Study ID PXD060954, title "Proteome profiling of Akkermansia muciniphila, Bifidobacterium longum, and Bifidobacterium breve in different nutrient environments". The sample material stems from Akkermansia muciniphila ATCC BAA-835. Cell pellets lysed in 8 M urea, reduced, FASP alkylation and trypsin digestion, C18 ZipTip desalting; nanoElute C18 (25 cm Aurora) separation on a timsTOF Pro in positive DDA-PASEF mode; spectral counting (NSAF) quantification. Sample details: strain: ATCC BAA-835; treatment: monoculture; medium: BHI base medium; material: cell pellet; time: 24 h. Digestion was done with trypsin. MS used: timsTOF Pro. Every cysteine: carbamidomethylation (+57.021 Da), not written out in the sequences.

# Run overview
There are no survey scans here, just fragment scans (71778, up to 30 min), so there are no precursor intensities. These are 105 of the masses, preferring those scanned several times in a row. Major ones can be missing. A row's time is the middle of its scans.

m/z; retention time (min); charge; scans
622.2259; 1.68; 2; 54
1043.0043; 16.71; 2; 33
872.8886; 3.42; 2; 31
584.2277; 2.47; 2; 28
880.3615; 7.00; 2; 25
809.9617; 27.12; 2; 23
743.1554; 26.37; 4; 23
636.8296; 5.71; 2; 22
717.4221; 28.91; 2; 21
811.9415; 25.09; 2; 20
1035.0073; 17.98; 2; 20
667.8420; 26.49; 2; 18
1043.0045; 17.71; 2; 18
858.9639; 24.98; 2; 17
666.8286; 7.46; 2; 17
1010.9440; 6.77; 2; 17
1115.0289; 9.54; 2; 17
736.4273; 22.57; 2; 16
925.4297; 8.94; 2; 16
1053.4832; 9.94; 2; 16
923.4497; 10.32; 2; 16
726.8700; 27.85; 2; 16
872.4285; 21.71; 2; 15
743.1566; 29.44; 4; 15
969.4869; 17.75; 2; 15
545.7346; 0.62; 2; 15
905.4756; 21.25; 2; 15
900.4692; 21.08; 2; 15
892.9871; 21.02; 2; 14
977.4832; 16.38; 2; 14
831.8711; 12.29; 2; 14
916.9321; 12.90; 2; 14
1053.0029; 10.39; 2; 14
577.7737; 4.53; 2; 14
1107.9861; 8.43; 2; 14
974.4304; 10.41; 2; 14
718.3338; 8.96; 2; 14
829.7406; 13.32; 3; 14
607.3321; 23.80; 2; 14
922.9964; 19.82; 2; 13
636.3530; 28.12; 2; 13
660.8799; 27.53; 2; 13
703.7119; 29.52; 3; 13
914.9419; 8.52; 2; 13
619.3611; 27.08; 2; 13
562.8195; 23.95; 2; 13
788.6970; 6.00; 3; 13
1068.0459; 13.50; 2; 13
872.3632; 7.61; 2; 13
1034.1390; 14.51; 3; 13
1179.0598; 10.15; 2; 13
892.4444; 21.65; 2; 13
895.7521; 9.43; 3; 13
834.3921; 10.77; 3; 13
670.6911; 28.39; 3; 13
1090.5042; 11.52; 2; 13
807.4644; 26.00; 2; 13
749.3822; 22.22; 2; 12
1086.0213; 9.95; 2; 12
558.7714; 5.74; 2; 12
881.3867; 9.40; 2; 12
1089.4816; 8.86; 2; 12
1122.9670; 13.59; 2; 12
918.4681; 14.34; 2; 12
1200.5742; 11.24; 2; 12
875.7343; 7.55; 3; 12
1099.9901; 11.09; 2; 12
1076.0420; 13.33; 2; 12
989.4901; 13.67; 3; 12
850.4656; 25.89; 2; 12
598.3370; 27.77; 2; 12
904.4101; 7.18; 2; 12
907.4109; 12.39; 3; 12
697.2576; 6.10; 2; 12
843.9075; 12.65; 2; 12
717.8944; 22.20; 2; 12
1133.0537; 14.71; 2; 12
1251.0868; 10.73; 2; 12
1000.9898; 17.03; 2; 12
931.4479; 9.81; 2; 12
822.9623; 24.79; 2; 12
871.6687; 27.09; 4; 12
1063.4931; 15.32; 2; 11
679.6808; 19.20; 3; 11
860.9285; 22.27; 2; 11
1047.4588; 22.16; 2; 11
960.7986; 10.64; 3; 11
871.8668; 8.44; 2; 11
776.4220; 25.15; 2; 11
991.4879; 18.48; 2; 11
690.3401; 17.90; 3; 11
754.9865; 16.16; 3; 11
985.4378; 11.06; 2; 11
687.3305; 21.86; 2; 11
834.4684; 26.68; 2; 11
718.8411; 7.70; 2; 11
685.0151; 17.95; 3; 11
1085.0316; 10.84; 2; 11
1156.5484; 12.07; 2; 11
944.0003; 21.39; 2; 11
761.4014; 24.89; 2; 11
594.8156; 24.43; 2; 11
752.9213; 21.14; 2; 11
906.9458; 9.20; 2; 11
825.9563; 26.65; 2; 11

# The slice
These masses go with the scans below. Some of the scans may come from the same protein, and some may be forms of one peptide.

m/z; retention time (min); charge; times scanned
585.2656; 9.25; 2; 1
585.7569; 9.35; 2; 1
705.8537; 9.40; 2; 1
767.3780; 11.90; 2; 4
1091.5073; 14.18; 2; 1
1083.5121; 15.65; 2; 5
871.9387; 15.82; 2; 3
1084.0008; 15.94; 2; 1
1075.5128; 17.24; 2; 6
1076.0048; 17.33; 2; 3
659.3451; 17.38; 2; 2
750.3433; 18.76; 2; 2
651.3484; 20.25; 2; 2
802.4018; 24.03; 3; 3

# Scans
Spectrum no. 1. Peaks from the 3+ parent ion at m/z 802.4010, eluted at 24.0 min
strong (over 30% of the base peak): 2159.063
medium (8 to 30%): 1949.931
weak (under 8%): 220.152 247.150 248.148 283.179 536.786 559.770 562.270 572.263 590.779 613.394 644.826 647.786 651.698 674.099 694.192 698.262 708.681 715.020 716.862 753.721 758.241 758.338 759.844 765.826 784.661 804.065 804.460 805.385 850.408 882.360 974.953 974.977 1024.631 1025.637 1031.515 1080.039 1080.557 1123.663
Peak annotations: 613.394 [y6]; 536.786 [y11(2+)]; 644.826 [y13(2+)]; 974.977 [y18(2+)]; 1031.515 [y19(2+)]; 2159.063 [y20]; 1080.039 [y20(2+)]; 850.408 [y16-NH3(2+)]; 283.179 [internal PGK]
Assignment: FVPITMEWLTDGEDTGLAPGKK 90%

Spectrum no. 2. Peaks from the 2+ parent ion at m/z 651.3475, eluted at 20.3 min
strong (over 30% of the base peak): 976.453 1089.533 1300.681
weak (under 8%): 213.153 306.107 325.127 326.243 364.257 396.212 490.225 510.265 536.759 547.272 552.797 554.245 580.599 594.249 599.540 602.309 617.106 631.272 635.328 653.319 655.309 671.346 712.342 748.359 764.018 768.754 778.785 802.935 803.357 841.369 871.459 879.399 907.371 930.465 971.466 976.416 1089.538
Peak annotations: 748.359 [y7]; 879.399 [y8]; 976.453 [y9]; 1089.538 [y10]; 326.243 [b3]; 536.759 [y10-NH3(2+)]
Assignment: LVIPMNEGPFGK 90%

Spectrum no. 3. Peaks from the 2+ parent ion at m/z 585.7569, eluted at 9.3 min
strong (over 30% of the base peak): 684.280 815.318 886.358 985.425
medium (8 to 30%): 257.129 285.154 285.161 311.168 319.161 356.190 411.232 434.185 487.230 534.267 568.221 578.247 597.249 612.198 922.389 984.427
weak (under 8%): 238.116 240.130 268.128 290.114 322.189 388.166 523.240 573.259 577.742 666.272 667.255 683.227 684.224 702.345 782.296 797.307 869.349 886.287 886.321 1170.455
Peak annotations: 319.161 [y3]; 434.185 [y4]; 597.249 [y5]; 684.280 [y6]; 815.318 [y7]; 886.358 [y8]; 985.425 [y9]; 285.154 [b3]; 356.190 [b4]; 487.230 [b5]; 666.272 [y6-H2O]; 667.255 [y6-NH3]; 797.307 [y7-H2O]; 268.128 [b3-NH3]; 290.114 [internal AMS]
Assignment: GQVAMSYDN(deam)GK 95%

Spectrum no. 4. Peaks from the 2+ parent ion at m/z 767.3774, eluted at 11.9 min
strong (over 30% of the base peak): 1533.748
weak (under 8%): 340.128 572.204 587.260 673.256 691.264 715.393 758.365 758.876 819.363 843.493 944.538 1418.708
Peak annotations: 715.393 [y6]; 843.493 [y7]; 944.538 [y8]; 1418.708 [y13]; 691.264 [b7]; 819.363 [b8]; 587.260 [b11(2+)]; 572.204 [b6-H2O]; 673.256 [b7-H2O]; 758.365 [precursor-H2O(2+)]; 758.876 [precursor-NH3(2+)]; 1533.748 [precursor]
Assignment: N(deam)GGSSWTKPQEITK 85%

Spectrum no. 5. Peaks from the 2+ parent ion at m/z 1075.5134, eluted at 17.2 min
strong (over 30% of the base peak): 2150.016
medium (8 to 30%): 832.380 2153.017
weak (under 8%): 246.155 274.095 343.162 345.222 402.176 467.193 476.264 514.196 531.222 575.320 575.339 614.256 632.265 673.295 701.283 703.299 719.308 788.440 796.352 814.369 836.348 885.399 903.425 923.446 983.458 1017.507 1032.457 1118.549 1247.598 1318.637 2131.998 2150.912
Peak annotations: 246.155 [y2]; 345.222 [y3]; 476.264 [y4]; 575.339 [y5]; 788.440 [y8]; 1017.507 [y10]; 1118.549 [y11]; 1247.598 [y12]; 1318.637 [y13]; 402.176 [b4]; 531.222 [b5]; 632.265 [b6]; 719.308 [b7]; 832.380 [b8]; 903.425 [b9]; 1032.457 [b10]; 923.446 [y18-NH3(2+)]; 514.196 [b5-NH3]; 614.256 [b6-H2O]; 701.283 [b7-H2O]; 814.369 [b8-H2O]; 885.399 [b9-H2O]; 2150.016 [precursor]; 343.162 [internal VNE]
Assignment: GMVNETSIAETDNGGVVMVAR 99%

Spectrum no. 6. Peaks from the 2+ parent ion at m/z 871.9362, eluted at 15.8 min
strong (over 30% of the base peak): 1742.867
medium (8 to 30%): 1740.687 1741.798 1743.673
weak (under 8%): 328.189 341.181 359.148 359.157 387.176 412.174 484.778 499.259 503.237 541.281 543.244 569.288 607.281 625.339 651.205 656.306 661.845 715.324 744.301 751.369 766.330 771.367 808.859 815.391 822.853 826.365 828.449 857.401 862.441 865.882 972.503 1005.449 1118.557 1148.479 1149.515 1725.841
Peak annotations: 828.449 [y8]; 972.503 [y10]; 751.369 [y15(2+)]; 341.181 [b4]; 569.288 [b6]; 771.367 [b8]; 1742.867 [precursor]
Assignment: PSGVDIMASGPNAGTQLK 60%

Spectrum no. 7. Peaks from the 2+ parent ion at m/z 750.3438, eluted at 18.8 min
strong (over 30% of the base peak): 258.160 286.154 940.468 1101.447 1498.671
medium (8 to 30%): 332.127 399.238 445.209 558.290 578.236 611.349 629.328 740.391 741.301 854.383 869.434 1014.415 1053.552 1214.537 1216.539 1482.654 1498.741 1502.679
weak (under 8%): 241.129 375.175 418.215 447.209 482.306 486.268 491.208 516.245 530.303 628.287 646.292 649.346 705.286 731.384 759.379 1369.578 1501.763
Peak annotations: 491.208 [y5]; 578.236 [y6]; 741.301 [y7]; 854.383 [y8]; 1014.415 [y9]; 1101.447 [y10]; 1214.537 [y11]; 286.154 [b2]; 399.238 [b3]; 486.268 [b4]; 646.292 [b5]; 759.379 [b6]; 628.287 [b5-H2O]; 258.160 [a2]; 731.384 [a6]
Assignment: WVISCIYSDDGGK 99%
Looks chimeric with: AMEILAEEEPLPR/2 at m/z 749.38, with 332.127 [b3]; 445.209 [b4]; 482.306 [y4]; 558.290 [b5]; 611.349 [y5]; 629.328 [b6]; 740.391 [y6]; 869.434 [y7]; 940.468 [y8]; 1053.552 [y9]

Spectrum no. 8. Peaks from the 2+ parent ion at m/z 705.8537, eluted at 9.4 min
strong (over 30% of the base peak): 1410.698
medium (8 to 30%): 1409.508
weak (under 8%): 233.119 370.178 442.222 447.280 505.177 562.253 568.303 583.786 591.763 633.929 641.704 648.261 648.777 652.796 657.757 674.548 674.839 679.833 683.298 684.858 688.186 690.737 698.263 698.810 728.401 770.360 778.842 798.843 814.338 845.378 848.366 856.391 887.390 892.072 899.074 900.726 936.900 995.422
Peak annotations: 683.298 [y6]; 814.338 [y7]; 728.401 [b7]; 1410.698 [precursor]
Assignment: IKGQVAMSYDNGK 60%

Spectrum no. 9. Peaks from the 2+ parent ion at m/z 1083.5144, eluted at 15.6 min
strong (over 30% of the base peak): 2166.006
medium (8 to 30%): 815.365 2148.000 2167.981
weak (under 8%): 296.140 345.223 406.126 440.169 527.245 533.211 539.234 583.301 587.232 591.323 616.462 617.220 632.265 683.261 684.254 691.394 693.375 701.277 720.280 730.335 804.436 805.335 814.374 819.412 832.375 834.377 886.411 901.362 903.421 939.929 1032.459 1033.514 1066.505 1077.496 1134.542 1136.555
Compared with scan 5, the neutral mass is about 16.00 Da heavier. The peaks in common include scan 5's b6, b8, b9, b10 and y3. Moved by the same mass: scan 5's y8 to 804.436, y10 to 1033.514, y11 to 1134.542.
Peak annotations: 345.223 [y3]; 591.323 [y5]; 804.436 [y8]; 1033.514 [y10]; 1134.542 [y11]; 939.929 [y18(2+)]; 632.265 [b6]; 832.375 [b8]; 903.421 [b9]; 1032.459 [b10]; 701.277 [b7-H2O]; 814.374 [b8-H2O]; 815.365 [b8-NH3]; 886.411 [b9-NH3]; 2166.006 [precursor]
Assignment: GMVNETSIAETDNGGVVM(ox)VAR 90%

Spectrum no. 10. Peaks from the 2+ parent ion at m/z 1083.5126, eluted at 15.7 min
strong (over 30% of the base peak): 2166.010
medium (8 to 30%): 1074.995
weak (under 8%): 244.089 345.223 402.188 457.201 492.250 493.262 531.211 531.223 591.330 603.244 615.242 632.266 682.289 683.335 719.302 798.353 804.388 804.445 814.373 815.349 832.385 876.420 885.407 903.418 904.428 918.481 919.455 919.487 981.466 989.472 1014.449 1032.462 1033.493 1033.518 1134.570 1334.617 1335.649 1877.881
Same precursor as scan 9 and at about the same time. The peaks in common include scan 9's b6, b8, b9, b10, y3, y5, y8 and y10.
Peak annotations: 345.223 [y3]; 492.250 [y4]; 591.330 [y5]; 804.445 [y8]; 918.481 [y9]; 1033.518 [y10]; 1134.570 [y11]; 1334.617 [y13]; 989.472 [y19(2+)]; 402.188 [b4]; 531.223 [b5]; 632.266 [b6]; 719.302 [b7]; 832.385 [b8]; 903.418 [b9]; 1032.462 [b10]; 615.242 [b6-NH3]; 814.373 [b8-H2O]; 815.349 [b8-NH3]; 885.407 [b9-H2O]; 1014.449 [b10-H2O]; 804.388 [a8]; 1074.995 [precursor-NH3(2+)]; 2166.010 [precursor]
Assignment: GMVNETSIAETDNGGVVM(ox)VAR 99%

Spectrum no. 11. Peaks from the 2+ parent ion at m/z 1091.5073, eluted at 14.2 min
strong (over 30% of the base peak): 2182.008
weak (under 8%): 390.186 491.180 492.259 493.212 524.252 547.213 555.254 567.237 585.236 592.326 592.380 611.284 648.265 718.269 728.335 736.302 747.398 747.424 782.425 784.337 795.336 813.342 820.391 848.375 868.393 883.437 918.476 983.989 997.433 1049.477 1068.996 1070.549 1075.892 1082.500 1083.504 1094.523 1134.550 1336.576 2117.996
Relative to scan 9, this peptide measures about 15.99 Da heavier. The peaks in common include scan 9's y11. Shifted by that mass: scan 9's b6 to 648.265, b8 to 848.375.
Peak annotations: 492.259 [y4]; 747.424 [y7]; 918.476 [y9]; 1134.550 [y11]; 547.213 [b5]; 648.265 [b6]; 848.375 [b8]; 1070.549 [y11-CH4SO]; 718.269 [b7-NH3]; 1082.500 [precursor-H2O(2+)]; 2182.008 [precursor]
Assignment: GM(ox)VNETSIAETDNGGVVM(ox)VAR 90%

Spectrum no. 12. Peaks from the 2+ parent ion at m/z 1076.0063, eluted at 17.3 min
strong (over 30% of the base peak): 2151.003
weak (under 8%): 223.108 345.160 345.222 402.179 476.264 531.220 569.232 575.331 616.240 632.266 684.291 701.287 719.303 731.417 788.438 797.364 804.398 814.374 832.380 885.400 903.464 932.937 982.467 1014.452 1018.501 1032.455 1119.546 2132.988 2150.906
Relative to scan 5, the neutral mass is about 0.99 Da heavier. The peaks in common include that scan's b6, b7, b8, b10, y3, y4, y5 and y8. Moved by the same mass: scan 5's y10 to 1018.501, y11 to 1119.546.
Peak annotations: 345.222 [y3]; 476.264 [y4]; 575.331 [y5]; 731.417 [y7]; 788.438 [y8]; 903.464 [y9]; 1018.501 [y10]; 1119.546 [y11]; 402.179 [b4]; 531.220 [b5]; 632.266 [b6]; 719.303 [b7]; 832.380 [b8]; 1032.455 [b10]; 701.287 [b7-H2O]; 814.374 [b8-H2O]; 885.400 [b9-H2O]; 1014.452 [b10-H2O]; 2151.003 [precursor]
Assignment: GMVNETSIAETDN(deam)GGVVMVAR 99%

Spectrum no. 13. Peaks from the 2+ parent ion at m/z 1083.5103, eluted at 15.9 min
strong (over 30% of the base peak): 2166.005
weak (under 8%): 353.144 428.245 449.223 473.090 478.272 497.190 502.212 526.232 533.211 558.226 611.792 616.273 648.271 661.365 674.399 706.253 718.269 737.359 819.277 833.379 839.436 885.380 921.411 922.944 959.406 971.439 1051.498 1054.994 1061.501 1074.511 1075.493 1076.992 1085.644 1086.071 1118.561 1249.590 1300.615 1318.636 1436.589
Compared with scan 5, the neutral mass is about 15.99 Da heavier. The peaks in common include that scan's y11 and y13. Moved by the same mass: that scan's b6 to 648.271.
Peak annotations: 674.399 [y6]; 1118.561 [y11]; 1318.636 [y13]; 1054.994 [y20(2+)]; 648.271 [b6]; 1300.615 [y13-H2O]; 922.944 [y18-H2O(2+)]; 718.269 [b7-NH3]; 1074.511 [precursor-H2O(2+)]; 2166.005 [precursor]
Assignment: GM(ox)VNETSIAETDNGGVVMVAR 90%

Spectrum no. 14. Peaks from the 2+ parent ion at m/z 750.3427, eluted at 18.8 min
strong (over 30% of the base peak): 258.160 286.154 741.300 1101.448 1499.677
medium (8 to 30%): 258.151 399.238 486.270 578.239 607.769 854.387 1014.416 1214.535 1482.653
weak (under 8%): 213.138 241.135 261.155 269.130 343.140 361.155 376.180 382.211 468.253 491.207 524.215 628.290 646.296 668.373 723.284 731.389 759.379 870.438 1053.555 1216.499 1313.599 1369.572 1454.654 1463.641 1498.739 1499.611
Same precursor as scan 7 and at about the same time. Shared peaks include scan 7's b6, y5, y6, y7, y8, y9, y10 and y11.
Peak annotations: 261.155 [y3]; 376.180 [y4]; 491.207 [y5]; 578.239 [y6]; 741.300 [y7]; 854.387 [y8]; 1014.416 [y9]; 1101.448 [y10]; 1214.535 [y11]; 607.769 [y11(2+)]; 1313.599 [y12]; 286.154 [b2]; 399.238 [b3]; 486.270 [b4]; 646.296 [b5]; 759.379 [b6]; 628.290 [b5-H2O]; 258.160 [a2]; 731.389 [a6]; 1499.677 [precursor]; 343.140 [internal ISC-H2O]; 361.155 [internal ISC]; 524.215 [internal SCIY]
Assignment: WVISCIYSDDGGK 99%

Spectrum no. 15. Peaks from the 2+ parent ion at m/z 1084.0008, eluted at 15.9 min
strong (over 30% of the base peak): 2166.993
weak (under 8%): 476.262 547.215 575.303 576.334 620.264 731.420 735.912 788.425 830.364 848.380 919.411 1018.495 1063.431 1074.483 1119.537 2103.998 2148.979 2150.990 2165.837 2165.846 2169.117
Relative to scan 11, this peptide measures about 15.01 Da lighter. Recurring here: that scan's b5 and b8. Moved by the same mass: scan 11's y11 to 1119.537.
Peak annotations: 476.262 [y4]; 731.420 [y7]; 1018.495 [y10]; 1119.537 [y11]; 547.215 [b5]; 848.380 [b8]; 919.411 [b9]; 830.364 [b8-H2O]; 2166.993 [precursor]
Assignment: GM(ox)VNETSIAETDN(deam)GGVVMVAR 85%

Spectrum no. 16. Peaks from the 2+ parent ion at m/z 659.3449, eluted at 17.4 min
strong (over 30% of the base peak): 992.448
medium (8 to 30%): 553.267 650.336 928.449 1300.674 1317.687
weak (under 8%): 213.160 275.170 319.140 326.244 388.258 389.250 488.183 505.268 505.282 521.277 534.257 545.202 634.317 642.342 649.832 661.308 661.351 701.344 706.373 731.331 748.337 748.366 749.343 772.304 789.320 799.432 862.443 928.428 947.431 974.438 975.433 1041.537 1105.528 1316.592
Relative to scan 2, the neutral mass is about 15.99 Da heavier. The peaks in common include that scan's b3 and y7. Shifted by that mass: that scan's y9 to 992.448, y10 to 1105.528.
Peak annotations: 505.282 [y5]; 634.317 [y6]; 748.366 [y7]; 992.448 [y9]; 1105.528 [y10]; 553.267 [y10(2+)]; 213.160 [b2]; 326.244 [b3]; 731.331 [y7-NH3]; 928.449 [y9-CH4SO]; 974.438 [y9-H2O]; 975.433 [y9-NH3]; 1041.537 [y10-CH4SO]; 650.336 [precursor-H2O(2+)]; 1317.687 [precursor]; 488.183 [internal PM(ox)NE]; 545.202 [internal PM(ox)NEG]
Assignment: LVIPM(ox)NEGPFGK 90%

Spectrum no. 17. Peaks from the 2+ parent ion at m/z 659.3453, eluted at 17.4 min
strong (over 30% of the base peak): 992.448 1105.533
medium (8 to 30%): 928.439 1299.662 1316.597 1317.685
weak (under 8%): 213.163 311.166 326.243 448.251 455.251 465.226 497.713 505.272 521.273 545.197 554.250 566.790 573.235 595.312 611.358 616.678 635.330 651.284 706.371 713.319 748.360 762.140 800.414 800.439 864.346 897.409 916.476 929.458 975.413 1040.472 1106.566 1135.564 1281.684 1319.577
Same precursor as scan 16 and at about the same time. Shared peaks include scan 16's b3, y5, y7, y9 and y10.
Peak annotations: 448.251 [y4]; 505.272 [y5]; 748.360 [y7]; 992.448 [y9]; 1105.533 [y10]; 326.243 [b3]; 975.413 [y9-NH3]; 1317.685 [precursor]; 545.197 [internal PM(ox)NEG]
Assignment: LVIPM(ox)NEGPFGK 90%

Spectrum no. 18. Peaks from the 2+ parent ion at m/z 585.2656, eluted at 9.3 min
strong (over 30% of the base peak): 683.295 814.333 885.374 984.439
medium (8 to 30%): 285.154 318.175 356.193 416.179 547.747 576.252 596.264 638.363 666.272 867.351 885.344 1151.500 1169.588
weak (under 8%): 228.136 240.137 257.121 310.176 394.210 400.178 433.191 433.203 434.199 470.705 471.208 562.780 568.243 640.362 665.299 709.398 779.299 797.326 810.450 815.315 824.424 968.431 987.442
Compared with scan 3, the neutral mass is about 0.98 Da lighter. The peaks in common include scan 3's b3 and b4. Moved by the same mass: scan 3's y3 to 318.175, y4 to 433.203, y5 to 596.264, y6 to 683.295, y7 to 814.333.
Peak annotations: 318.175 [y3]; 433.203 [y4]; 596.264 [y5]; 683.295 [y6]; 814.333 [y7]; 885.374 [y8]; 984.439 [y9]; 285.154 [b3]; 356.193 [b4]; 416.179 [y4-NH3]; 666.272 [y6-NH3]; 547.747 [y10-H2O(2+)]; 576.252 [precursor-H2O(2+)]
Assignment: GQVAMSYDNGK 99%

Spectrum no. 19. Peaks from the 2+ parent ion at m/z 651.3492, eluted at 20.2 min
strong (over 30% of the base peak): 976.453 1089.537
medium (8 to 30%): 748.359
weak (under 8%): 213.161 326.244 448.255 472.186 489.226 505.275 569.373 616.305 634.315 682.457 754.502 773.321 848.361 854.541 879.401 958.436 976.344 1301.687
Same precursor as scan 2 and at about the same time. The peaks in common include that scan's b3, y7, y8, y9 and y10.
Peak annotations: 448.255 [y4]; 505.275 [y5]; 634.315 [y6]; 748.359 [y7]; 879.401 [y8]; 976.453 [y9]; 1089.537 [y10]; 213.161 [b2]; 326.244 [b3]; 616.305 [y6-H2O]; 958.436 [y9-H2O]; 1301.687 [precursor]; 472.186 [internal PMNE]
Assignment: LVIPMNEGPFGK 99%

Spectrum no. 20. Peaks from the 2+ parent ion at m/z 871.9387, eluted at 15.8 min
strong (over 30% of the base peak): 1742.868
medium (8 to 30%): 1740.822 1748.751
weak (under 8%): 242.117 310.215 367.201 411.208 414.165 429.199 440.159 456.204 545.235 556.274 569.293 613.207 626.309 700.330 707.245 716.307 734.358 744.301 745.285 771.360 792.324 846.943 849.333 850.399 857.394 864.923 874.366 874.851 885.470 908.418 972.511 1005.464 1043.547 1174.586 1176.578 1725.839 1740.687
Peak annotations: 885.470 [y9]; 972.511 [y10]; 1043.547 [y11]; 1174.586 [y12]; 242.117 [b3]; 456.204 [b5]; 569.293 [b6]; 700.330 [b7]; 771.360 [b8]; 1742.868 [precursor]
Assignment: PSGVDIMASGPNAGTQLK 90%

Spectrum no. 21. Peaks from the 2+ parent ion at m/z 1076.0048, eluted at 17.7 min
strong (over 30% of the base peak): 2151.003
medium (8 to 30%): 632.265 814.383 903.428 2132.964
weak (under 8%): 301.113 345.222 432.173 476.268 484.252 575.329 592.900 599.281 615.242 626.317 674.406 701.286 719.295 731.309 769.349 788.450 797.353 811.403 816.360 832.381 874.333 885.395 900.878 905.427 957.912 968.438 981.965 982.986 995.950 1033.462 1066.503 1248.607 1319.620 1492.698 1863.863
Same precursor as scan 12 and at about the same time. The peaks in common include that scan's b6, b7, b8, y3, y4, y5 and y8.
Peak annotations: 345.222 [y3]; 476.268 [y4]; 575.329 [y5]; 674.406 [y6]; 788.450 [y8]; 1248.607 [y12]; 1319.620 [y13]; 1863.863 [y18]; 981.965 [y19(2+)]; 632.265 [b6]; 719.295 [b7]; 832.381 [b8]; 903.428 [b9]; 615.242 [b6-NH3]; 701.286 [b7-H2O]; 814.383 [b8-H2O]; 885.395 [b9-H2O]; 2151.003 [precursor]; 432.173 [internal NETS]
Assignment: GMVNETSIAETDN(deam)GGVVMVAR 90%

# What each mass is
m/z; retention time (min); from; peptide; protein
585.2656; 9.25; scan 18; GQVAMSYDNGK; exo-alpha-sialidase (B2UPI5)
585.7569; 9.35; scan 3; GQVAMSYDN(deam)GK; exo-alpha-sialidase (B2UPI5)
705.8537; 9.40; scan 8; IKGQVAMSYDNGK (uncertain); exo-alpha-sialidase (B2UPI5), if the peptide is right
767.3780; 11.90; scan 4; N(deam)GGSSWTKPQEITK; exo-alpha-sialidase (B2UPI5)
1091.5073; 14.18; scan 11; GM(ox)VNETSIAETDNGGVVM(ox)VAR; exo-alpha-sialidase (B2UPI5)
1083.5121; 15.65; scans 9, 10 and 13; GMVNETSIAETDNGGVVM(ox)VAR; exo-alpha-sialidase (B2UPI5)
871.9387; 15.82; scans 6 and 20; PSGVDIMASGPNAGTQLK; exo-alpha-sialidase (B2UPI5)
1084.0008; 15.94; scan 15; GM(ox)VNETSIAETDN(deam)GGVVMVAR; exo-alpha-sialidase (B2UPI5)
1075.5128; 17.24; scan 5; GMVNETSIAETDNGGVVMVAR; exo-alpha-sialidase (B2UPI5)
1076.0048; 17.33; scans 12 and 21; GMVNETSIAETDN(deam)GGVVMVAR; exo-alpha-sialidase (B2UPI5)
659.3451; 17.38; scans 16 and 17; LVIPM(ox)NEGPFGK; exo-alpha-sialidase (B2UPI5)
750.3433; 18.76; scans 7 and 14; WVISCIYSDDGGK; exo-alpha-sialidase (B2UPI5)
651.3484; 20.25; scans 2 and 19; LVIPMNEGPFGK; exo-alpha-sialidase (B2UPI5)
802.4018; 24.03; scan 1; FVPITMEWLTDGEDTGLAPGKK; exo-alpha-sialidase (B2UPI5)

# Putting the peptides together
- Scans 1, 2, 3, 4, 5, 7, 9, 10, 11, 12, 13, 14, 15, 16, 17, 18, 19, 20 and 21: 7 peptides of exo-alpha-sialidase (Amuc_0625, B2UPI5). These scans cover residues 173-186, 191-208, 216-240, 253-273, 341-351 and 393-414 of its 419 residues. Scans 6 and 8 may belong here too.